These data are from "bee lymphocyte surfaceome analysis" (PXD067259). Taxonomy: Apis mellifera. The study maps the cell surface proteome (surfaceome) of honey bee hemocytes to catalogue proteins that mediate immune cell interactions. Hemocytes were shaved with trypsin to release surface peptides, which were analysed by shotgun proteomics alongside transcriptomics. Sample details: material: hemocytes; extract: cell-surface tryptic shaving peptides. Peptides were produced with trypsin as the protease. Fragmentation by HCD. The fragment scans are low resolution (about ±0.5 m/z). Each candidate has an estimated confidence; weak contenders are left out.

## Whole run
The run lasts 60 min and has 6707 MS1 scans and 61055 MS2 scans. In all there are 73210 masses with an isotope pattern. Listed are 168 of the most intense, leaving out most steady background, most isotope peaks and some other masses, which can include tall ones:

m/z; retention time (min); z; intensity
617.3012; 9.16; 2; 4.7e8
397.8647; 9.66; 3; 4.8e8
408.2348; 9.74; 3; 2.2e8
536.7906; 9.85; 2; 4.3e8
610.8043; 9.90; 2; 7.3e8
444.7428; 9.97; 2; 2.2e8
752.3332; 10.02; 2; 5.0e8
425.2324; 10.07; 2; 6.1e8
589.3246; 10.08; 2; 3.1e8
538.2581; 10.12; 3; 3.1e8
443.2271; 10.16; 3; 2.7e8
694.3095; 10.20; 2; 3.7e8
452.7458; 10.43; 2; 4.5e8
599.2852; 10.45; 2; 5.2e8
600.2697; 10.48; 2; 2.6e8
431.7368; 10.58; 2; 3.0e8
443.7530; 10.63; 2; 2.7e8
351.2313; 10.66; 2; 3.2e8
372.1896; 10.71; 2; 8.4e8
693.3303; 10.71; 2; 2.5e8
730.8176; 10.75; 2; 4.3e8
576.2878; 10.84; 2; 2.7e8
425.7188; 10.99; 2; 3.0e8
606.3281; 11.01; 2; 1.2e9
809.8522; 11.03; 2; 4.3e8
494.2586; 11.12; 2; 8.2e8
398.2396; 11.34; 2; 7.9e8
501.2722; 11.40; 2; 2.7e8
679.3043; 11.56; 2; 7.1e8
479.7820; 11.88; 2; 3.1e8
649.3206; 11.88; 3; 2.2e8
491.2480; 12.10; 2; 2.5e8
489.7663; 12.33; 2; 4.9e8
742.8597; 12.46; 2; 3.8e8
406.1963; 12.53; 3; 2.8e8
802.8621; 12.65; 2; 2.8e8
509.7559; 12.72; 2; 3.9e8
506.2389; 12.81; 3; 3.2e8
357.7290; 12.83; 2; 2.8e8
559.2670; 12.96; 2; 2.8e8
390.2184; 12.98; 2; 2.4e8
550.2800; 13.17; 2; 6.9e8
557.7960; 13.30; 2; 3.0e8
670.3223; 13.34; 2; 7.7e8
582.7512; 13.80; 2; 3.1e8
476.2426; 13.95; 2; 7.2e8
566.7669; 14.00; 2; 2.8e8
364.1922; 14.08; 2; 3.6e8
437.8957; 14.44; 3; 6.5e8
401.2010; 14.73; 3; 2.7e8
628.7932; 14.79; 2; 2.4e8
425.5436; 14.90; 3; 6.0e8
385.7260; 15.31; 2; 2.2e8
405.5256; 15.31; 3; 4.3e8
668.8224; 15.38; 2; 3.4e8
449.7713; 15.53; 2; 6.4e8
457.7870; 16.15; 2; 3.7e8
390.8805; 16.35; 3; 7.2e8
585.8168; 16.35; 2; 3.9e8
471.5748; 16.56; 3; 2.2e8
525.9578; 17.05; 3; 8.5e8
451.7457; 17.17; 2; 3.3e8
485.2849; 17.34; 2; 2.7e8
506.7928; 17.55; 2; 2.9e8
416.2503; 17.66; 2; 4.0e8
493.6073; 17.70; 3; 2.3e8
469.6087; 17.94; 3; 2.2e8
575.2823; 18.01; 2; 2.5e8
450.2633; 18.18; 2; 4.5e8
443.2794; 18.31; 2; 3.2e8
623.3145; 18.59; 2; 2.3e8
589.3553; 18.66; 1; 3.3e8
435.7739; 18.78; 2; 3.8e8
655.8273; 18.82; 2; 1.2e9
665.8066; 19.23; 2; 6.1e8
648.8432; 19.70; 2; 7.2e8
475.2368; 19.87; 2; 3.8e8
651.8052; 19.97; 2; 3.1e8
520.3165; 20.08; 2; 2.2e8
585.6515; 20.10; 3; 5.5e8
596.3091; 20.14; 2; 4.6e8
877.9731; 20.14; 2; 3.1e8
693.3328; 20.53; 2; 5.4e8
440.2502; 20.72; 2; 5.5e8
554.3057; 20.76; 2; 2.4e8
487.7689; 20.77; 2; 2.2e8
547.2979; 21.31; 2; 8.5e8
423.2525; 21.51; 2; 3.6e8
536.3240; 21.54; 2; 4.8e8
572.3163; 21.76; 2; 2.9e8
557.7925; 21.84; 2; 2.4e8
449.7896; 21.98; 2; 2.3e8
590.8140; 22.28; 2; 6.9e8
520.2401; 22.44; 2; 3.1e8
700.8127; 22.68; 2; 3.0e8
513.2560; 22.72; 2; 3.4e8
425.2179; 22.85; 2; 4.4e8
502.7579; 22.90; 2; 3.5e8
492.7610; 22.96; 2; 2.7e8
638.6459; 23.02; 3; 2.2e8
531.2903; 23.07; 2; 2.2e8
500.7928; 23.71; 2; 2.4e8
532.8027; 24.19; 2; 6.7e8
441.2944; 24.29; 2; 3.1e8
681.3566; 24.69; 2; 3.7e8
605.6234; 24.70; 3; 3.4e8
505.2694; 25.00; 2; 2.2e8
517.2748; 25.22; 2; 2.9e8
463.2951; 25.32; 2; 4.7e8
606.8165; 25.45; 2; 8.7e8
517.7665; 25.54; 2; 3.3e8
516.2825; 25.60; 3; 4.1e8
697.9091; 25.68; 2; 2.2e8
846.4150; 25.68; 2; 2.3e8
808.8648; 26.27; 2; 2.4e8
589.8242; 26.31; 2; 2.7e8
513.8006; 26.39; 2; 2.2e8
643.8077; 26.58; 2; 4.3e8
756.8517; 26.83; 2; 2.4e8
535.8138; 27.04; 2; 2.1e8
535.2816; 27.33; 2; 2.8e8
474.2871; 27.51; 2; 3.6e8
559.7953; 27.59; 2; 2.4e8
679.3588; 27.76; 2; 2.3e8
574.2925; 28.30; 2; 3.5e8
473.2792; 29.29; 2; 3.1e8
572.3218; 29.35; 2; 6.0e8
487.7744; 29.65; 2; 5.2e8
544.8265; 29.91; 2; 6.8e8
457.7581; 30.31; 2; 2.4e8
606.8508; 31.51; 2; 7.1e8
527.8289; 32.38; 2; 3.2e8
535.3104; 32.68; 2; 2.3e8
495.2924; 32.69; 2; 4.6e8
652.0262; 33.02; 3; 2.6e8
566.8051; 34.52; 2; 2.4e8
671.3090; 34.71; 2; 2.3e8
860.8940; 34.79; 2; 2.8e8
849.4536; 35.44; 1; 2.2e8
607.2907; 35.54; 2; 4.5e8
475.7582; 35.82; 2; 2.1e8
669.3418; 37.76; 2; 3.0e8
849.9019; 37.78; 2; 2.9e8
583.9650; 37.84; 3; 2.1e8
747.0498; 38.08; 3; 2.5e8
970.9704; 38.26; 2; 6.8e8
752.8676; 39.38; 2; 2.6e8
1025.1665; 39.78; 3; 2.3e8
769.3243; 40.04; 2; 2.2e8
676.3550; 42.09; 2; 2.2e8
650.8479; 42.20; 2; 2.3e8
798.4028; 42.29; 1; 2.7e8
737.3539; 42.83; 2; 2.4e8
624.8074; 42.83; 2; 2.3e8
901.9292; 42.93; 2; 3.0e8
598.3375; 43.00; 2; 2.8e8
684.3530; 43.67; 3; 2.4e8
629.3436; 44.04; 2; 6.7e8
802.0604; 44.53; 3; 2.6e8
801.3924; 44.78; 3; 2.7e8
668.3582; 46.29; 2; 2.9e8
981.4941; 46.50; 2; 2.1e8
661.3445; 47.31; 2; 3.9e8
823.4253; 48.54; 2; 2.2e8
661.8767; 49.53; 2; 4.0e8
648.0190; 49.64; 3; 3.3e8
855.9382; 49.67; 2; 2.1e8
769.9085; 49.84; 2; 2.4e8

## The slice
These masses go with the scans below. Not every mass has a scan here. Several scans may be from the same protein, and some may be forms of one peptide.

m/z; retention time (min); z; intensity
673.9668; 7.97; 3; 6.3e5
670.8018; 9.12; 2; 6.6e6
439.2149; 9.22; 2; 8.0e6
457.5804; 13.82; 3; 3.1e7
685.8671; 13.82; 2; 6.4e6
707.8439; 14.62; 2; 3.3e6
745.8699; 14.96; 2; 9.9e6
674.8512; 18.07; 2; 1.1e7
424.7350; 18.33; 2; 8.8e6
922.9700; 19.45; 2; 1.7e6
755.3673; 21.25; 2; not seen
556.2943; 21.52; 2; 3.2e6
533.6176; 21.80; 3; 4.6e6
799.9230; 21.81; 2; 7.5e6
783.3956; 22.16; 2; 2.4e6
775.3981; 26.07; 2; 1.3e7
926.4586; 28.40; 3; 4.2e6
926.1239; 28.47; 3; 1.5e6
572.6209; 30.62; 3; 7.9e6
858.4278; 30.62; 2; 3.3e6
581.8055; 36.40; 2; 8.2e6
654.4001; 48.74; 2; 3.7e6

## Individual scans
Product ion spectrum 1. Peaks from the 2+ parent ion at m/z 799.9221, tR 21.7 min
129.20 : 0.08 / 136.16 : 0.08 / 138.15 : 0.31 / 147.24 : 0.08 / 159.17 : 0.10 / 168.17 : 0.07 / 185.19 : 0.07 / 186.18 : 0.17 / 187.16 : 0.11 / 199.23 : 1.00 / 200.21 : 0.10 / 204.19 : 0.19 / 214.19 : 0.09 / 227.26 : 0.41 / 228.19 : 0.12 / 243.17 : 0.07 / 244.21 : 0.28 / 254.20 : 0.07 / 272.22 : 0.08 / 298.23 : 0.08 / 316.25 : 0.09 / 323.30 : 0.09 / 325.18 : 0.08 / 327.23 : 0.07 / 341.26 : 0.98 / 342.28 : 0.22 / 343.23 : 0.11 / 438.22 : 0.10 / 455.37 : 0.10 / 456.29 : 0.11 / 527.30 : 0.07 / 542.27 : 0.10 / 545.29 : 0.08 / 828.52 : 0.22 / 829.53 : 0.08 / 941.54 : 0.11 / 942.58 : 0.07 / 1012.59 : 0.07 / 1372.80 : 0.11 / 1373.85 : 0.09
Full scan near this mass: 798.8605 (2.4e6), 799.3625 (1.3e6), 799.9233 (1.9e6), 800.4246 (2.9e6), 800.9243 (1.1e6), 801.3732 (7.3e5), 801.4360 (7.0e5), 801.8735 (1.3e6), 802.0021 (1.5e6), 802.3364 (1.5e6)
Match: LIADSSALSQASNPPK 0.99
Identified fragments: 129.20 (y(1)-18), 147.24 (y(1)), 199.23 (a(2)), 227.26 (b(2)), 244.21 (y(2)), 298.23 (b(3)), 323.30 (y(3)-18), 341.26 (y(3)), 438.22 (y(4)-17), 455.37 (y(4)), 542.27 (y(5)), 828.52 (y(8)), 829.53 (y(8) 13C), 941.54 (y(9)), 942.58 (y(9) 13C), 1012.59 (y(10)), 1372.80 (y(14)), 1373.85 (y(14) 13C)

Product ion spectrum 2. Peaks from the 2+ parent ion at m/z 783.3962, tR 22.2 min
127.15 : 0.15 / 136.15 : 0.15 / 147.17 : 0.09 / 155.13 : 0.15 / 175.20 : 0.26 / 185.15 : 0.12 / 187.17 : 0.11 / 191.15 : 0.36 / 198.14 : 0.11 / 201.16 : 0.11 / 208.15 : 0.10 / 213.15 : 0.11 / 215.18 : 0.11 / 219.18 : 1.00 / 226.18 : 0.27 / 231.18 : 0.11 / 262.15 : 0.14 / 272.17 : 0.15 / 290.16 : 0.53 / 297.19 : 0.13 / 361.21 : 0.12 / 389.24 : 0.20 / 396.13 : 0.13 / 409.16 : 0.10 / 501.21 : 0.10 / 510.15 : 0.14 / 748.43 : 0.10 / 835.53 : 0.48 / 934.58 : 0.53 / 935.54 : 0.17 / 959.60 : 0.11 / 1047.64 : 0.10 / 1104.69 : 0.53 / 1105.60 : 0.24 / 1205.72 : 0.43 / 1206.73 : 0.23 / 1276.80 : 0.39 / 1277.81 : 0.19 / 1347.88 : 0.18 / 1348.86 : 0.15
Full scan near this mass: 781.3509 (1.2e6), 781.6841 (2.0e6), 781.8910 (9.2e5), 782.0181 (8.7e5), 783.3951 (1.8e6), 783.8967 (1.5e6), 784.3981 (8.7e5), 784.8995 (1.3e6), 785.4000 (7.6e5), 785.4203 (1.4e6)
Match: M(+15.99)AAATGIVSTEETIR 0.99
Identified fragments: 175.20 (y(1)), 191.15 (a(2)), 201.16 (b(2)-18), 219.18 (b(2)), 262.15 (a(3)), 272.17 (b(3)-18), 290.16 (b(3)), 361.21 (b(4)), 389.24 (y(3)), 501.21 (b(6)-18), 748.43 (y(6)), 835.53 (y(7)), 934.58 (y(8)), 935.54 (y(8) 13C), 1047.64 (y(9)), 1104.69 (y(10)), 1105.60 (y(10) 13C), 1205.72 (y(11)), 1206.73 (y(11) 13C), 1276.80 (y(12)), 1277.81 (y(12) 13C), 1347.88 (y(13)), 1348.86 (y(13) 13C)

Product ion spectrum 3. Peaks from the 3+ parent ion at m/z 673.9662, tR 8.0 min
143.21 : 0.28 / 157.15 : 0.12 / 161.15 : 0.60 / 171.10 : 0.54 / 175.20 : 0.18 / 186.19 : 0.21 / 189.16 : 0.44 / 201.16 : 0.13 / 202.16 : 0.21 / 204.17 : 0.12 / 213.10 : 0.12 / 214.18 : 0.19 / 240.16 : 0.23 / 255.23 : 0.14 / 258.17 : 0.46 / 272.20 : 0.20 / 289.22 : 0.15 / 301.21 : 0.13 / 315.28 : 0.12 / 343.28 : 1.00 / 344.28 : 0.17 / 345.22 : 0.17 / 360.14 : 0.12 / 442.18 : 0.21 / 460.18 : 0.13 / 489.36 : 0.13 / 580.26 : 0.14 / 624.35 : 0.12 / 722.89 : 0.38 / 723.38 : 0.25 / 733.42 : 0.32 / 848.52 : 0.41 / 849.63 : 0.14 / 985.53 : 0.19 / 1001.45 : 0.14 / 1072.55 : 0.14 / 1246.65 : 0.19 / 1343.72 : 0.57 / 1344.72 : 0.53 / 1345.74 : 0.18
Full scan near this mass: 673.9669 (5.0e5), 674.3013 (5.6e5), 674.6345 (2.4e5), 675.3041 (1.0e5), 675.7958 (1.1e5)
Match: STSSNVTPSSSHDSTSDAPR 0.99
Identified fragments: 157.15 (y(1)-18), 161.15 (a(2)), 171.10 (b(2)-18), 175.20 (y(1)), 189.16 (b(2)), 255.23 (y(2)-17), 258.17 (b(3)-18), 272.20 (y(2)), 343.28 (y(3)), 460.18 (b(5)-17), 580.26 (y(11)^2), 722.89 (y(14)^2), 733.42 (y(7)), 848.52 (y(8)), 849.63 (y(8) 13C), 985.53 (y(9)), 1072.55 (y(10)), 1246.65 (y(12)), 1343.72 (y(13)), 1344.72 (y(13) 13C)

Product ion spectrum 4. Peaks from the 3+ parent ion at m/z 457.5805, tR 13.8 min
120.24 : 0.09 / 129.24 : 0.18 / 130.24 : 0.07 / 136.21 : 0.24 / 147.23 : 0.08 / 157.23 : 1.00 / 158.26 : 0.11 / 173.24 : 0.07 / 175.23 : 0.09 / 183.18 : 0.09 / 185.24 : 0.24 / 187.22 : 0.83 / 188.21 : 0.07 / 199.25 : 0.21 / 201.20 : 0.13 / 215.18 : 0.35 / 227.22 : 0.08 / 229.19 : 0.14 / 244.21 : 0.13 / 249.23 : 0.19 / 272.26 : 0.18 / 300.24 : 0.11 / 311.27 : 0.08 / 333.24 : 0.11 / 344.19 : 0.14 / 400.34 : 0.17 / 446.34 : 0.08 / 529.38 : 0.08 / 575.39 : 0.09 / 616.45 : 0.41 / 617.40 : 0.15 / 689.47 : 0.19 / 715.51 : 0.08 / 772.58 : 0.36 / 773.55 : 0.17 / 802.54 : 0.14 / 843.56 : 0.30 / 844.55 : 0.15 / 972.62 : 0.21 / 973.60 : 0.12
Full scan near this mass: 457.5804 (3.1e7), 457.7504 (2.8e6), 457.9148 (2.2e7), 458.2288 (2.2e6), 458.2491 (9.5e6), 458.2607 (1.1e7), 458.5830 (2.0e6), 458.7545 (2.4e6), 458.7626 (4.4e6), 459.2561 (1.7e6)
Match: AIDVEAGVSEKPR 0.99
Identified fragments: 157.23 (a(2) or y(1)-18), 175.23 (y(1)), 185.24 (b(2)), 272.26 (y(2)), 300.24 (b(3) or b(6)^2), 400.34 (y(3)), 529.38 (y(4)), 616.45 (y(5)), 617.40 (y(5) 13C), 715.51 (y(6)), 772.58 (y(7)), 773.55 (y(7) 13C), 843.56 (y(8)), 844.55 (y(8) 13C), 972.62 (y(9)), 973.60 (y(9) 13C)

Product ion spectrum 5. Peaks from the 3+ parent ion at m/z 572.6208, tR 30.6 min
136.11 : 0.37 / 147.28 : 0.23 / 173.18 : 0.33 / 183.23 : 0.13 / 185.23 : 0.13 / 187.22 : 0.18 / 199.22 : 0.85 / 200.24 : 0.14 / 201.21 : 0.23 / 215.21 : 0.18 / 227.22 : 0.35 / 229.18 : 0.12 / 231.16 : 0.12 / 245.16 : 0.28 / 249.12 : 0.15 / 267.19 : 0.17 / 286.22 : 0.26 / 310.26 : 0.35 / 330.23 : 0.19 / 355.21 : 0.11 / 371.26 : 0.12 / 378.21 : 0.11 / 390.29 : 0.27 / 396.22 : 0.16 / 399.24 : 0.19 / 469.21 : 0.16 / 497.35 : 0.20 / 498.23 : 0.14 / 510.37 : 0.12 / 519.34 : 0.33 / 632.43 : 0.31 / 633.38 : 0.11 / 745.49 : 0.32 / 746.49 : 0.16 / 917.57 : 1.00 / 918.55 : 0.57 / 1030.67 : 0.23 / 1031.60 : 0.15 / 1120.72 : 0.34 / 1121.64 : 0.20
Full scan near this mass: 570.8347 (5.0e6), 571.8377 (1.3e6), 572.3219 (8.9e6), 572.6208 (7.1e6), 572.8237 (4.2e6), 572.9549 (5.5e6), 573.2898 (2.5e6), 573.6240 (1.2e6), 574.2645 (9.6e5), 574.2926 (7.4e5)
Match: VTEEHPDGLDLSLYK 0.90
Identified fragments: 136.11 (Y immonium), 147.28 (y(1)), 173.18 (a(2)), 183.23 (b(2)-18), 201.21 (b(2)), 310.26 (y(2)), 330.23 (b(3)), 510.37 (y(4)), 1120.72 (y(10)), 1121.64 (y(10) 13C)

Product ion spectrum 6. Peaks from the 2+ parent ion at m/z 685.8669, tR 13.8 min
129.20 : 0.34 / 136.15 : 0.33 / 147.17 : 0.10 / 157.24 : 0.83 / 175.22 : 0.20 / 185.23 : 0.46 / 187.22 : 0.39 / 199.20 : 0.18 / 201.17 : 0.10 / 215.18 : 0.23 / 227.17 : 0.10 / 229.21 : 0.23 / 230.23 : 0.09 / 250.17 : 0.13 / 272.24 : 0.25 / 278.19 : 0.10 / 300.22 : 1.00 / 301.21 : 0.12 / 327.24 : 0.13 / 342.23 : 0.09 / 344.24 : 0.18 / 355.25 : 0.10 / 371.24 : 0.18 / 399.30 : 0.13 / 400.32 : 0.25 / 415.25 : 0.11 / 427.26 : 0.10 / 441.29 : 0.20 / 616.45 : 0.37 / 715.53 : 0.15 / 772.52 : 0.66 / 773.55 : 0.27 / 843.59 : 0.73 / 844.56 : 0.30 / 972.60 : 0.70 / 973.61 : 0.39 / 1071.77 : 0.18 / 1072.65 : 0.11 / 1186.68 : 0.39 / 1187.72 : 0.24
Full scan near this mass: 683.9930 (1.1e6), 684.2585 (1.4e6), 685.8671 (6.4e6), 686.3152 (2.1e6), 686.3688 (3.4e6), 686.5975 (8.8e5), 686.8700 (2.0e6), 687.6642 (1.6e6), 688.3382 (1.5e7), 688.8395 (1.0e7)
Same neutral mass as scan 4, at another charge and at about the same time. The peaks in common include scan 4's b(2), y(1), y(3), y(5), y(6), y(7), y(8) and y(9).
Match: AIDVEAGVSEKPR 0.99
Identified fragments: 157.24 (a(2)), 175.22 (y(1)), 185.23 (b(2)), 272.24 (y(2) or a(3)), 300.22 (b(3)), 371.24 (a(4)), 399.30 (b(4)), 400.32 (y(3)), 616.45 (y(5)), 715.53 (y(6)), 772.52 (y(7)), 773.55 (y(7) 13C), 843.59 (y(8)), 844.56 (y(8) 13C), 972.60 (y(9)), 973.61 (y(9) 13C), 1071.77 (y(10)), 1072.65 (y(10) 13C), 1186.68 (y(11)), 1187.72 (y(11) 13C)

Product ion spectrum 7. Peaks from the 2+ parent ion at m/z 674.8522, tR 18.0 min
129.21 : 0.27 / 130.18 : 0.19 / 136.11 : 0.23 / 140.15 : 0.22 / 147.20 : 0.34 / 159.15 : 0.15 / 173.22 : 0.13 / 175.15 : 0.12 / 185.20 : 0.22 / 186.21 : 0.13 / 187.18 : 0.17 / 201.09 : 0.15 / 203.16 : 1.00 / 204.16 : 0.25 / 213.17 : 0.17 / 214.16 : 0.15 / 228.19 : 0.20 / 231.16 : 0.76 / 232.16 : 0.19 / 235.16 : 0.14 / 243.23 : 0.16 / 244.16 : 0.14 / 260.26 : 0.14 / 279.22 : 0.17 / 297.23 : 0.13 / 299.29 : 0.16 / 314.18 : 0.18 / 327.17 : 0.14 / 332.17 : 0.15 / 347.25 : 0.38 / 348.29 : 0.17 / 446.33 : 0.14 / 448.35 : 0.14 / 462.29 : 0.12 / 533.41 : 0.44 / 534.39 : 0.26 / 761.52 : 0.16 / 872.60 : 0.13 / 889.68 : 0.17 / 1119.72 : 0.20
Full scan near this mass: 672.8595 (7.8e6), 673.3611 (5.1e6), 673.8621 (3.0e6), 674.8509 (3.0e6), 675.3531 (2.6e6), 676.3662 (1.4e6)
Match: TETEQNISVSIK 0.99
Identified fragments: 129.21 (y(1)-18), 147.20 (y(1)), 203.16 (a(2)), 213.17 (b(2)-18), 231.16 (b(2)), 243.23 (y(2)-17), 260.26 (y(2)), 314.18 (b(3)-18), 332.17 (b(3)), 347.25 (y(3)), 446.33 (y(4)), 533.41 (y(5))

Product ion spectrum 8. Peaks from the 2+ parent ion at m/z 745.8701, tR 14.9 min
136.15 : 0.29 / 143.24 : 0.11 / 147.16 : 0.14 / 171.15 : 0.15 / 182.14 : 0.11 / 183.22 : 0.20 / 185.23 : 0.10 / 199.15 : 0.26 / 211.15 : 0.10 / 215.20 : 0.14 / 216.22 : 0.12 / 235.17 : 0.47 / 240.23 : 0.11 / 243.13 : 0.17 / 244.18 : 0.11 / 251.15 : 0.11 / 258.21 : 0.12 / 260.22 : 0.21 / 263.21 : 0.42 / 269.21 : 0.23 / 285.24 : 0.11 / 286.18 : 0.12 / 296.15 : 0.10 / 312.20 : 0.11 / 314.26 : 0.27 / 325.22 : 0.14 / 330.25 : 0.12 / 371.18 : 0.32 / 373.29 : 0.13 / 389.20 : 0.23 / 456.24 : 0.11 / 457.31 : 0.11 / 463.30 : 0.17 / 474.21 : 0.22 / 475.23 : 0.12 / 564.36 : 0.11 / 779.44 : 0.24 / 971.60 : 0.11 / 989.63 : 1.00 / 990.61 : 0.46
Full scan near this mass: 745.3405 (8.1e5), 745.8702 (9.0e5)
Match: ESDGIPINTTSQTK 0.90
Identified fragments: 147.16 (y(1)), 199.15 (b(2)-18), 371.18 (b(4)-18), 389.20 (b(4)), 463.30 (y(4)), 474.21 (a(5)), 564.36 (y(5)), 779.44 (y(7)), 971.60 (y(9)-18), 989.63 (y(9)), 990.61 (y(9) 13C)

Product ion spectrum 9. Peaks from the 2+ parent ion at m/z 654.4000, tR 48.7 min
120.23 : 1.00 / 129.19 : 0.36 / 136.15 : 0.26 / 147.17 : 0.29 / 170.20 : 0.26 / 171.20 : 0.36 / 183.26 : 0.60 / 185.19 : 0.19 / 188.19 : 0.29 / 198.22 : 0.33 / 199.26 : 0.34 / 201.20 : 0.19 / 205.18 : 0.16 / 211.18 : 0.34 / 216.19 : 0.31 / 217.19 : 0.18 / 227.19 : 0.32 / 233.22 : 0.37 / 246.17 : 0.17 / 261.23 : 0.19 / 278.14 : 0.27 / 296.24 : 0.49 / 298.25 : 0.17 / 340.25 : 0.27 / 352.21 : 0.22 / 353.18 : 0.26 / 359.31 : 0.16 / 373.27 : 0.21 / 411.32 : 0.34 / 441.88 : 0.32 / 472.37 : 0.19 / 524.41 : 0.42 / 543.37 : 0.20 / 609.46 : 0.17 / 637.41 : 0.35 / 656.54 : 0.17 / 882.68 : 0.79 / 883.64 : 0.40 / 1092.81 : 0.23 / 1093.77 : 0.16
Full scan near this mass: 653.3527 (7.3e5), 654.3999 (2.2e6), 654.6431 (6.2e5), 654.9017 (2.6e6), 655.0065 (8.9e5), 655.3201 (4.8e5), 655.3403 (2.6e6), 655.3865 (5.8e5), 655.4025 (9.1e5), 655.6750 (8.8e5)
Match: QSPLPEIALLVK 0.99
Identified fragments: 129.19 (y(1)-18), 147.17 (y(1)), 188.19 (a(2)), 198.22 (b(2)-18), 199.26 (b(2)-17), 216.19 (b(2)), 246.17 (y(2)), 296.24 (b(3)-17), 359.31 (y(3)), 441.88 (y(8)^2), 472.37 (y(4)), 543.37 (y(5)), 656.54 (y(6)), 882.68 (y(8)), 883.64 (y(8) 13C), 1092.81 (y(10)), 1093.77 (y(10) 13C)

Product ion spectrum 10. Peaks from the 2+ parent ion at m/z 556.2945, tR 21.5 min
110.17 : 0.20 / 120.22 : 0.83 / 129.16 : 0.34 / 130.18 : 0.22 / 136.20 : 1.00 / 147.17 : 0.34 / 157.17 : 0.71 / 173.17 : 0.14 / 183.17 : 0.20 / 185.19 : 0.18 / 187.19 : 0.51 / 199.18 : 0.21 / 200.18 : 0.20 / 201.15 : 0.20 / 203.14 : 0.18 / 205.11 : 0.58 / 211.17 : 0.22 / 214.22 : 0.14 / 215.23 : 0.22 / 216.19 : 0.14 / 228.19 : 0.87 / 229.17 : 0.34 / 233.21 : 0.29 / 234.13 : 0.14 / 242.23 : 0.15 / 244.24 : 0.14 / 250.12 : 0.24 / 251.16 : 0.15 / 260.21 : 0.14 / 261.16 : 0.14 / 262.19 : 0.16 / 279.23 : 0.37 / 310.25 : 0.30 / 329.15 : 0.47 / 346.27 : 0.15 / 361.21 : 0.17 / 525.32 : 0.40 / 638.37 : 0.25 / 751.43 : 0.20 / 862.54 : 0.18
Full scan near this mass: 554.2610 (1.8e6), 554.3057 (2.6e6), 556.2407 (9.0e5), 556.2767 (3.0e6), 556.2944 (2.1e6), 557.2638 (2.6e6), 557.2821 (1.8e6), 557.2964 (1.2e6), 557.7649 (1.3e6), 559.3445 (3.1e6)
Match: TMQLISQYK 0.95
Identified fragments: 129.16 (y(1)-18), 136.20 (Y immonium), 147.17 (y(1)), 205.11 (a(2)), 215.23 (b(2)-18), 233.21 (b(2)), 310.25 (y(2)), 361.21 (b(3)), 525.32 (y(4)), 638.37 (y(5)), 751.43 (y(6)), 862.54 (y(7)-17)

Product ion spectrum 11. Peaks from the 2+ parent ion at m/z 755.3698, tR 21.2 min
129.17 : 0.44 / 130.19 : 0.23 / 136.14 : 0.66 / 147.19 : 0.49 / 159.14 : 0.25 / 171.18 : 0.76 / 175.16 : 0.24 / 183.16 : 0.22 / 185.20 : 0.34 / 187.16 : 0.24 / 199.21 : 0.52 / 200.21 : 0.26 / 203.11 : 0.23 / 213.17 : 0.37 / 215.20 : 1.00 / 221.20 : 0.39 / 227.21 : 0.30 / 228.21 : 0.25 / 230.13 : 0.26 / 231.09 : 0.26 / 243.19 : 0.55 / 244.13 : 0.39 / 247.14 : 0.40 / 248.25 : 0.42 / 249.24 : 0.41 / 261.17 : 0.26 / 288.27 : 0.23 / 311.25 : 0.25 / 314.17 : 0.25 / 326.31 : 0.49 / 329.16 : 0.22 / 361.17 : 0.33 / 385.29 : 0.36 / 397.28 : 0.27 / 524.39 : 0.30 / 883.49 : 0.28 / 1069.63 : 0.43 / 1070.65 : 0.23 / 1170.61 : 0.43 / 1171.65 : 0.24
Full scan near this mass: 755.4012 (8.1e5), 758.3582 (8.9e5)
Match: LEPTGETEEYLTK 0.99
Identified fragments: 129.17 (y(1)-18), 136.14 (Y immonium), 147.19 (y(1)), 215.20 (a(2)), 230.13 (y(2)-18), 243.19 (b(2)), 248.25 (y(2)), 361.17 (y(3)), 524.39 (y(4)), 883.49 (y(7)), 1069.63 (y(9)), 1070.65 (y(9) 13C), 1170.61 (y(10)), 1171.65 (y(10) 13C)

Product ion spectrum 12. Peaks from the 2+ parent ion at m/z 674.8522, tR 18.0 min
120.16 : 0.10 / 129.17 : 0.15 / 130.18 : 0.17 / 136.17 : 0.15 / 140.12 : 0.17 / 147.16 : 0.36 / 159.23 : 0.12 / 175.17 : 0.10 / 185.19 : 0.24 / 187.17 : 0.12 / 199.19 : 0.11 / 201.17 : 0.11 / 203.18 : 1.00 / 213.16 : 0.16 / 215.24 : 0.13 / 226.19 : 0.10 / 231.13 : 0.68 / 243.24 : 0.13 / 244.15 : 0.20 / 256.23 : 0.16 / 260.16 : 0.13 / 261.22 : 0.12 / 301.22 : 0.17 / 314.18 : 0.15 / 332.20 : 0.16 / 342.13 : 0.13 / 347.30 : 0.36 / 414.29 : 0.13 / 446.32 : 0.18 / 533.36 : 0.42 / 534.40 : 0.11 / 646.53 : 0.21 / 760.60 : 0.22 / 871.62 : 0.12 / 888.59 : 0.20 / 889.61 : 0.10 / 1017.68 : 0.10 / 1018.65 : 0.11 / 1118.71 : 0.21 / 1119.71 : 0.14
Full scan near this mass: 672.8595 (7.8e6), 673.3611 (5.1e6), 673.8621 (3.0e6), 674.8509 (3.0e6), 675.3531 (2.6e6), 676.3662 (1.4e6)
Same precursor as scan 7 and at about the same time. The peaks in common include scan 7's b(2), b(3), y(1), y(2), y(3), y(4) and y(5).
Match: TETEQNISVSIK 0.99
Identified fragments: 129.17 (y(1)-18), 130.18 (y(1)-17), 147.16 (y(1)), 203.18 (a(2)), 213.16 (b(2)-18), 231.13 (b(2)), 243.24 (y(2)-17), 260.16 (y(2)), 314.18 (b(3)-18), 332.20 (b(3)), 347.30 (y(3)), 446.32 (y(4)), 533.36 (y(5)), 534.40 (y(5) 13C), 646.53 (y(6)), 760.60 (y(7)), 888.59 (y(8)), 889.61 (y(8) 13C), 1017.68 (y(9)), 1118.71 (y(10)), 1119.71 (y(10) 13C)

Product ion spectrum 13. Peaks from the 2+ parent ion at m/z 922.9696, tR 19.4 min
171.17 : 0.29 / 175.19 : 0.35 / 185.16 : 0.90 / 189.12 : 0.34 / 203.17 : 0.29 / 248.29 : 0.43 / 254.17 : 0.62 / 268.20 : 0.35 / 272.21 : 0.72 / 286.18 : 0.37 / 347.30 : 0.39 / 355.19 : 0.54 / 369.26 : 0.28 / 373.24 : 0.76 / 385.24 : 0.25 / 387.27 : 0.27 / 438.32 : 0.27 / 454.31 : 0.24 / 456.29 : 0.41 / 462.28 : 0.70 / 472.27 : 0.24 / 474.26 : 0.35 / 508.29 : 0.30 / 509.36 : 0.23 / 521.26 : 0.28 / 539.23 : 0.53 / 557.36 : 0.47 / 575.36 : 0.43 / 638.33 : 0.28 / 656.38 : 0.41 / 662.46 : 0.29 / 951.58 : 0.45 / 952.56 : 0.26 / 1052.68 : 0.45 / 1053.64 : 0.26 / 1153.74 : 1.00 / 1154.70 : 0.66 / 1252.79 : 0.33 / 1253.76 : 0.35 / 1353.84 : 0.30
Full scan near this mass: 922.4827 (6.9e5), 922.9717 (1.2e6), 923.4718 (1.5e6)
Match: STTTTTVTTSTTSIDVTK 0.99
Identified fragments: 171.17 (b(2)-18), 189.12 (b(2)), 248.29 (y(2)), 272.21 (b(3)-18), 347.30 (y(3)), 373.24 (b(4)-18), 462.28 (y(4)), 474.26 (b(5)-18), 575.36 (y(5)), 662.46 (y(6)), 951.58 (y(9)), 952.56 (y(9) 13C), 1052.68 (y(10)), 1053.64 (y(10) 13C), 1153.74 (y(11)), 1154.70 (y(11) 13C), 1252.79 (y(12)), 1353.84 (y(13))

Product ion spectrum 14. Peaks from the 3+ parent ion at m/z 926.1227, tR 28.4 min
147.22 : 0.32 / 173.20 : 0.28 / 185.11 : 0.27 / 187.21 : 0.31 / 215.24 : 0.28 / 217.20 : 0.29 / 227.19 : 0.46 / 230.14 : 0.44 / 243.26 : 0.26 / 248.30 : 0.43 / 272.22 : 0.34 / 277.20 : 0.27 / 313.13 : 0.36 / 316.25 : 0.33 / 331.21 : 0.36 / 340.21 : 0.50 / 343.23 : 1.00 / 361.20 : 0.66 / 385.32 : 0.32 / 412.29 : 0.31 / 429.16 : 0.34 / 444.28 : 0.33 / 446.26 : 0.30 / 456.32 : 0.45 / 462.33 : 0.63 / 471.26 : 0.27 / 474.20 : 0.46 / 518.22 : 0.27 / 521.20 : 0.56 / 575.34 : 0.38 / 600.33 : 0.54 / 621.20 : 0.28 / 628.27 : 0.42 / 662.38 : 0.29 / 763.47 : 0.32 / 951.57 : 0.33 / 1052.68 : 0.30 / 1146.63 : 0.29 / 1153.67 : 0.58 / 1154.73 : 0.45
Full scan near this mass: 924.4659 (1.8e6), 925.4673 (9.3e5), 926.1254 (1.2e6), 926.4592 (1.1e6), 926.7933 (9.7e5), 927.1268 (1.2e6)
Compared with scan 13, the neutral mass is about 931.42 Da heavier. Shared peaks include scan 13's y(2), y(4), y(6), y(9), y(10) and y(11).
Match: SGSEITAATNSTTTTTVTTSTTSIDVTK 0.90
Identified fragments: 147.22 (y(1)), 248.30 (y(2)), 343.23 (b(4)-18), 361.20 (b(4)), 456.32 (b(5)-18), 462.33 (y(4)), 474.20 (b(5)), 575.34 (b(6) or y(5)), 662.38 (y(6)), 763.47 (y(7)), 951.57 (y(9)), 1052.68 (y(10)), 1153.67 (y(11)), 1154.73 (y(11) 13C)

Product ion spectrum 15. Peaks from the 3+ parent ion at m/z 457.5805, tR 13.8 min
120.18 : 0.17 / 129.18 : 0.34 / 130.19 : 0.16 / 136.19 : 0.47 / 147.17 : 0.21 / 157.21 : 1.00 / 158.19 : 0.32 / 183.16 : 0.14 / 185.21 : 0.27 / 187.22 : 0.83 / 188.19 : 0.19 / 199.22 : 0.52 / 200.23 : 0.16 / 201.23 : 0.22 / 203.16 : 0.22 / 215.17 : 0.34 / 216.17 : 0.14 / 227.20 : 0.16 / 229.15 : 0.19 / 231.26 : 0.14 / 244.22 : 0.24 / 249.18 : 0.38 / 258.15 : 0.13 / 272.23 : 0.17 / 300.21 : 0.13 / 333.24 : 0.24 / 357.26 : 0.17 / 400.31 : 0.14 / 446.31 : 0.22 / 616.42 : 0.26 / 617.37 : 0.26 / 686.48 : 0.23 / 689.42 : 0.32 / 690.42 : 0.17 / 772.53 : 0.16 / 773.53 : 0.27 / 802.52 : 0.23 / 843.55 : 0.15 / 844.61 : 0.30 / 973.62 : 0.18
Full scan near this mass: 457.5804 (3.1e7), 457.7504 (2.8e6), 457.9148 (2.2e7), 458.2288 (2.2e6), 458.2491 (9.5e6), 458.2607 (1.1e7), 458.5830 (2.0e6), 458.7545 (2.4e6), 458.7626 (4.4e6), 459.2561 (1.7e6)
Same precursor as scan 4 and at about the same time. Recurring here: that scan's b(2), y(2), y(3), y(5), y(7) and y(8).
Match: AIDVEAGVSEKPR 0.99
Identified fragments: 157.21 (a(2)), 185.21 (b(2)), 272.23 (y(2)), 300.21 (b(3) or b(6)^2), 400.31 (y(3)), 616.42 (y(5)), 772.53 (y(7)), 843.55 (y(8))

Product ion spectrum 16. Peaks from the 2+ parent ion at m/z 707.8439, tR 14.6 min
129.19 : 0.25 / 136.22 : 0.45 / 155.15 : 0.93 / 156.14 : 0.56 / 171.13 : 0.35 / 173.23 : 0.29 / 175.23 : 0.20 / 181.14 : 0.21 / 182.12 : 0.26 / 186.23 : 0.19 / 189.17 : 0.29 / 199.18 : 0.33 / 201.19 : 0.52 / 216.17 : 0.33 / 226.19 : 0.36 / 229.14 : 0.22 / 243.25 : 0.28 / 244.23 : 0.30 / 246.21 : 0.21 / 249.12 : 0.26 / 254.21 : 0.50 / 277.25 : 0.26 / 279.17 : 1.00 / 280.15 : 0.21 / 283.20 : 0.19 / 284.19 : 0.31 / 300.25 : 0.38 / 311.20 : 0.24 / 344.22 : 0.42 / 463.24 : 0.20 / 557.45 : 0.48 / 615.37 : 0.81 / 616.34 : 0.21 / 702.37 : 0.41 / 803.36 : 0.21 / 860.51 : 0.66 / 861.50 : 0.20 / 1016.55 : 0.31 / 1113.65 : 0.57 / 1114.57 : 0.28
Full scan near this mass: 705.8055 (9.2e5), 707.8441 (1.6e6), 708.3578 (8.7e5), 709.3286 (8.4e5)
Match: STIPGVGTSPSSTSH 0.99
Identified fragments: 171.13 (b(2)-18), 189.17 (b(2)), 243.25 (y(2)), 284.19 (b(3)-18), 344.22 (y(3)), 557.45 (y(12)^2), 615.37 (y(6)), 616.34 (y(6) 13C), 702.37 (y(7)), 803.36 (y(8)), 860.51 (y(9)), 861.50 (y(9) 13C), 1016.55 (y(11)), 1113.65 (y(12)), 1114.57 (y(12) 13C)

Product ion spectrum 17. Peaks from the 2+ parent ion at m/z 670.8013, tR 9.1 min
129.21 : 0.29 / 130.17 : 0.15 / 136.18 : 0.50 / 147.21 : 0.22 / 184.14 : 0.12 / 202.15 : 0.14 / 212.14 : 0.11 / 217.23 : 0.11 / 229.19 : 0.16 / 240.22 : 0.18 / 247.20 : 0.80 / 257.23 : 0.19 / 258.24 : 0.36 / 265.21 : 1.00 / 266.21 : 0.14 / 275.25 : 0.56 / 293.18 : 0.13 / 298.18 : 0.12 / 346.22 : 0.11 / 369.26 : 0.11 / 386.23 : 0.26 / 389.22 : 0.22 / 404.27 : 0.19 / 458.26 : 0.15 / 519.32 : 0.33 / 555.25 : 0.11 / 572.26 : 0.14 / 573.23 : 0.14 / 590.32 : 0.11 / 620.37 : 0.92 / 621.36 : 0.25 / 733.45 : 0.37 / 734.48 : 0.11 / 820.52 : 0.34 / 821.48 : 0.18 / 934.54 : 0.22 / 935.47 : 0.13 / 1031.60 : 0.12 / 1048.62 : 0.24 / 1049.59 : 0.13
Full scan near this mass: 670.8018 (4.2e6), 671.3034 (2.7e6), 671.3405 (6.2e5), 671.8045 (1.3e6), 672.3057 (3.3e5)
Match: EYNNSITDEQK 0.99
Identified fragments: 129.21 (y(1)-18), 136.18 (Y immonium), 147.21 (y(1)), 257.23 (y(2)-18), 258.24 (y(2)-17), 265.21 (a(2)), 275.25 (y(2)), 293.18 (b(2)), 386.23 (y(3)-18), 389.22 (b(3)-18), 404.27 (y(3)), 519.32 (y(4)), 590.32 (b(5)-18), 620.37 (y(5)), 621.36 (y(5) 13C), 733.45 (y(6)), 734.48 (y(6) 13C), 820.52 (y(7)), 821.48 (y(7) 13C), 934.54 (y(8)), 935.47 (y(8) 13C), 1031.60 (y(9)-17), 1048.62 (y(9)), 1049.59 (y(9) 13C)

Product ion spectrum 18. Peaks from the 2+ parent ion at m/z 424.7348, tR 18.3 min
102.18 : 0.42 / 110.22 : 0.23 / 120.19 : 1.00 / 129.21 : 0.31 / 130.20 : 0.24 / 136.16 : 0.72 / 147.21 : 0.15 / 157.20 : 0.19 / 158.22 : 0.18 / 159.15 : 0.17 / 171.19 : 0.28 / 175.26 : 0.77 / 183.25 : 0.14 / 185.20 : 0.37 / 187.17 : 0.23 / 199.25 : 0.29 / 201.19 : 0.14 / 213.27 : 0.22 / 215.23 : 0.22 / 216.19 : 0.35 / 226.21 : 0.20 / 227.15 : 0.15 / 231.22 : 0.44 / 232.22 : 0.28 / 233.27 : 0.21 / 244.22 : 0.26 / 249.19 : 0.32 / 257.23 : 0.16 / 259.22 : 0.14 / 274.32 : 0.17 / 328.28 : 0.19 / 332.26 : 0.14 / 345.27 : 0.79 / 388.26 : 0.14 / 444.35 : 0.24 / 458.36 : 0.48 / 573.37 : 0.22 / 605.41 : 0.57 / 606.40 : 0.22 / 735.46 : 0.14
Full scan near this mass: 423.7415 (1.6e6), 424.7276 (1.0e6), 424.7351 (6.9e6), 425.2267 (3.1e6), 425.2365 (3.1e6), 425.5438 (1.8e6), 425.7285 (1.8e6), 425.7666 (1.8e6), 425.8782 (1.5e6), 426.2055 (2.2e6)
Match: NEFLAVR 0.98
Identified fragments: 120.19 (F immonium), 157.20 (y(1)-18), 175.26 (y(1)), 216.19 (a(2)), 226.21 (b(2)-18), 244.22 (b(2)), 257.23 (y(2)-17), 274.32 (y(2)), 328.28 (y(3)-17), 345.27 (y(3)), 458.36 (y(4)), 605.41 (y(5)), 606.40 (y(5) 13C)

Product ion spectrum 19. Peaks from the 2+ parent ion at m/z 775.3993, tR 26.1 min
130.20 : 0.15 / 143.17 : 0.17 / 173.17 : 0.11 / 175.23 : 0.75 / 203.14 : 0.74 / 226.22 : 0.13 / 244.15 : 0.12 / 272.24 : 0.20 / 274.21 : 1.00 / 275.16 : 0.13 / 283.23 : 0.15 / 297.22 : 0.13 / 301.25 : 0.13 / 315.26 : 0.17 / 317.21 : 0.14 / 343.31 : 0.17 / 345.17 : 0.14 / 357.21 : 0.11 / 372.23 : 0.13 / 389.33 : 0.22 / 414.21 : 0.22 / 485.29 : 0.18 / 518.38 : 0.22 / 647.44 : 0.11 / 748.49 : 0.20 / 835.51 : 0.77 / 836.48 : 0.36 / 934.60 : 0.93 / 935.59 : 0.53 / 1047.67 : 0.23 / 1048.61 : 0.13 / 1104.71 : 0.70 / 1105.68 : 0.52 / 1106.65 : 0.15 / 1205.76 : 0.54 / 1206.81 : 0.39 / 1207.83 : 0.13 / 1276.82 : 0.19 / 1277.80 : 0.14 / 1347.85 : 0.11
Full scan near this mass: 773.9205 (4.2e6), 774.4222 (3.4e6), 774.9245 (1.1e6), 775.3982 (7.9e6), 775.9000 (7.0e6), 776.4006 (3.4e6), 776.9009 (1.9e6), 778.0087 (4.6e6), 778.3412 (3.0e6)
Relative to scan 2, the neutral mass is about 15.99 Da lighter. Recurring here: that scan's y(6), y(7), y(8), y(9), y(10), y(11), y(12) and y(13). Shifted by that mass: that scan's b(2) to 203.14, b(3) to 274.21, b(4) to 345.17.
Match: MAAATGIVSTEETIR 0.99
Identified fragments: 175.23 (y(1) or a(2)), 203.14 (b(2)), 274.21 (b(3)), 317.21 (a(4)), 345.17 (b(4)), 372.23 (y(3)-17), 389.33 (y(3)), 485.29 (b(6)-18), 518.38 (y(4)), 647.44 (y(5)), 748.49 (y(6)), 835.51 (y(7)), 836.48 (y(7) 13C), 934.60 (y(8)), 935.59 (y(8) 13C), 1047.67 (y(9)), 1048.61 (y(9) 13C), 1104.71 (y(10)), 1105.68 (y(10) 13C), 1205.76 (y(11)), 1206.81 (y(11) 13C), 1276.82 (y(12)), 1277.80 (y(12) 13C), 1347.85 (y(13))

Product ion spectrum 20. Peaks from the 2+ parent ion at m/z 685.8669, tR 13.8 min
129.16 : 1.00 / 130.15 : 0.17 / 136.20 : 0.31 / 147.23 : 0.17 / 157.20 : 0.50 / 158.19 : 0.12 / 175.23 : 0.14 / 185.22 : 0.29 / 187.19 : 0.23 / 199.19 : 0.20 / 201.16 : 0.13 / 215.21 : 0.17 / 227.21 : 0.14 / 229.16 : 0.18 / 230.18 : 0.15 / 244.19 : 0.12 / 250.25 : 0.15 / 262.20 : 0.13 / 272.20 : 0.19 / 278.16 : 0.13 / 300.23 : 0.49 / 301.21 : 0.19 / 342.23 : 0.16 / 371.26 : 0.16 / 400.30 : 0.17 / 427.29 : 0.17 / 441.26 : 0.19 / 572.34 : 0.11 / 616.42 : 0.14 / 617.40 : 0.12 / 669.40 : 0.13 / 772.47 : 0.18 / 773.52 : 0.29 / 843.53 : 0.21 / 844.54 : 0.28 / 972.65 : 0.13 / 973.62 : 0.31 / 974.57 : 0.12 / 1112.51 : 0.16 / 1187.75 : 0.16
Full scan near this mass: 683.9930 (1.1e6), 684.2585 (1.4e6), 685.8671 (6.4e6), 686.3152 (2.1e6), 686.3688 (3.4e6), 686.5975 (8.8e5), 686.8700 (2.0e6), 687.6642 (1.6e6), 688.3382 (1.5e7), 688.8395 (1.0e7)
Same precursor as scan 6 and at about the same time. Recurring here: that scan's b(2), b(3), y(1), y(3), y(5), y(7), y(8) and y(9).
Match: AIDVEAGVSEKPR 0.99
Identified fragments: 157.20 (a(2)), 175.23 (y(1)), 185.22 (b(2)), 272.20 (y(2) or a(3)), 300.23 (b(3)), 371.26 (a(4)), 400.30 (y(3)), 616.42 (y(5)), 772.47 (y(7)), 843.53 (y(8)), 972.65 (y(9))

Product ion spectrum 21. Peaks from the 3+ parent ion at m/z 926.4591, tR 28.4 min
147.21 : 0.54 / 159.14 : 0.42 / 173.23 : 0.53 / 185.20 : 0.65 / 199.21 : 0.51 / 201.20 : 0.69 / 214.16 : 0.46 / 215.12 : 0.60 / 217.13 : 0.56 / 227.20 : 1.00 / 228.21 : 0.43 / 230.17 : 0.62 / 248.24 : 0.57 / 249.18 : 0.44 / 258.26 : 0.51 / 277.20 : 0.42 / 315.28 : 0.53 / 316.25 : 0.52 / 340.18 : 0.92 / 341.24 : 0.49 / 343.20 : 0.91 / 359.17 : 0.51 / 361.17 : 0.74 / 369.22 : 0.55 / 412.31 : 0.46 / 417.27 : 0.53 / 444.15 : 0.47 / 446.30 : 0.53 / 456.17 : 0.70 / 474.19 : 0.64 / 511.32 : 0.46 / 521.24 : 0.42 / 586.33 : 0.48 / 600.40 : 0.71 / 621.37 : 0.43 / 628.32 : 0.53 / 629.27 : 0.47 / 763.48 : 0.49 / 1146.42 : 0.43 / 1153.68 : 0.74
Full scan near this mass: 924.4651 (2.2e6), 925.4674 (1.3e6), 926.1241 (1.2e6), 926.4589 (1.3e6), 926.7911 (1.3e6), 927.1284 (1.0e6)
Match: SGSEITAATNSTTTTTVTTSTTSIDVTK picked at isotope +1 0.60; or something else 0.40
Identified fragments: 147.21 (y(1)), 214.16 (b(3)-18), 248.24 (y(2)), 343.20 (b(4)-18), 361.17 (b(4)), 474.19 (b(5)), 628.32 (b(7)-18), 763.48 (y(7)), 1153.68 (y(11))

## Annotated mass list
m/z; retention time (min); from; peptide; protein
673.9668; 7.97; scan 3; STSSNVTPSSSHDSTSDAPR; Mortality factor 4-like protein 1 isoform X1 (A0A7M7TFL0)
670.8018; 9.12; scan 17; EYNNSITDEQK; Transcription factor A, mitochondrial (A0A7M7L1Z9)
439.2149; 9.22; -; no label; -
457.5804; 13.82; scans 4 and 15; AIDVEAGVSEKPR; Uncharacterized protein (A0A7M7R2M2)
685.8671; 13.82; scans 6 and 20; AIDVEAGVSEKPR; Uncharacterized protein (A0A7M7R2M2)
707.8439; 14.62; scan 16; STIPGVGTSPSSTSH; Uncharacterized protein (A0A7M7R2M2)
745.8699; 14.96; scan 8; ESDGIPINTTSQTK; Uncharacterized protein (A0A7M7R2M2)
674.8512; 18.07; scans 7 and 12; TETEQNISVSIK; Uncharacterized protein (A0A7M7R2M2)
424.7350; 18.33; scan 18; NEFLAVR; Uncharacterized protein (A0A7M7R2M2)
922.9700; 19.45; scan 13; STTTTTVTTSTTSIDVTK; Uncharacterized protein (A0A7M7R2M2)
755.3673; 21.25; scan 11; LEPTGETEEYLTK; Mortality factor 4-like protein 1 isoform X1 (A0A7M7TFL0)
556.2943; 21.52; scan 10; TMQLISQYK; Transcription factor A, mitochondrial (A0A7M7L1Z9)
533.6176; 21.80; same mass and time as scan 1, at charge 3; LIADSSALSQASNPPK; Uncharacterized protein (A0A7M7R2M2)
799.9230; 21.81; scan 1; LIADSSALSQASNPPK; Uncharacterized protein (A0A7M7R2M2)
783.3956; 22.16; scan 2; M(+15.99)AAATGIVSTEETIR; Uncharacterized protein (A0A7M7R2M2)
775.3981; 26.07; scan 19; MAAATGIVSTEETIR; Uncharacterized protein (A0A7M7R2M2)
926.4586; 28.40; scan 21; SGSEITAATNSTTTTTVTTSTTSIDVTK picked at isotope +1 (uncertain); Uncharacterized protein (A0A7M7R2M2), if the peptide is right
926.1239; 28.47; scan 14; SGSEITAATNSTTTTTVTTSTTSIDVTK; Uncharacterized protein (A0A7M7R2M2)
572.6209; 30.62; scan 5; VTEEHPDGLDLSLYK; Uncharacterized protein (A0A7M7R2M2)
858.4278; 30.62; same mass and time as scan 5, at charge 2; VTEEHPDGLDLSLYK; Uncharacterized protein (A0A7M7R2M2)
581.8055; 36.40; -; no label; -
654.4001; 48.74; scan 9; QSPLPEIALLVK; Uncharacterized protein (A0A7M7R2M2)

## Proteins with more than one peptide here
- Scans 1, 2, 4, 5, 6, 7, 8, 9, 12, 13, 14, 15, 16, 18, 19 and 20: 11 peptides of Uncharacterized protein (408347, A0A7M7R2M2). These scans cover residues 8-22, 106-117, 177-190, 217-232, 278-289, 310-316, 397-424, 506-533 and 583-597 of its 604 residues. Scan 21 may belong here too.
- Scans 3 and 11: 2 peptides of Mortality factor 4-like protein 1 isoform X1 (413181, A0A7M7TFL0). These scans cover residues 129-148 and 154-166 of its 339 residues.
- Scans 10 and 17: 2 peptides of Transcription factor A, mitochondrial (LOC102654682, A0A7M7L1Z9). These scans cover residues 113-123 and 200-208 of its 245 residues.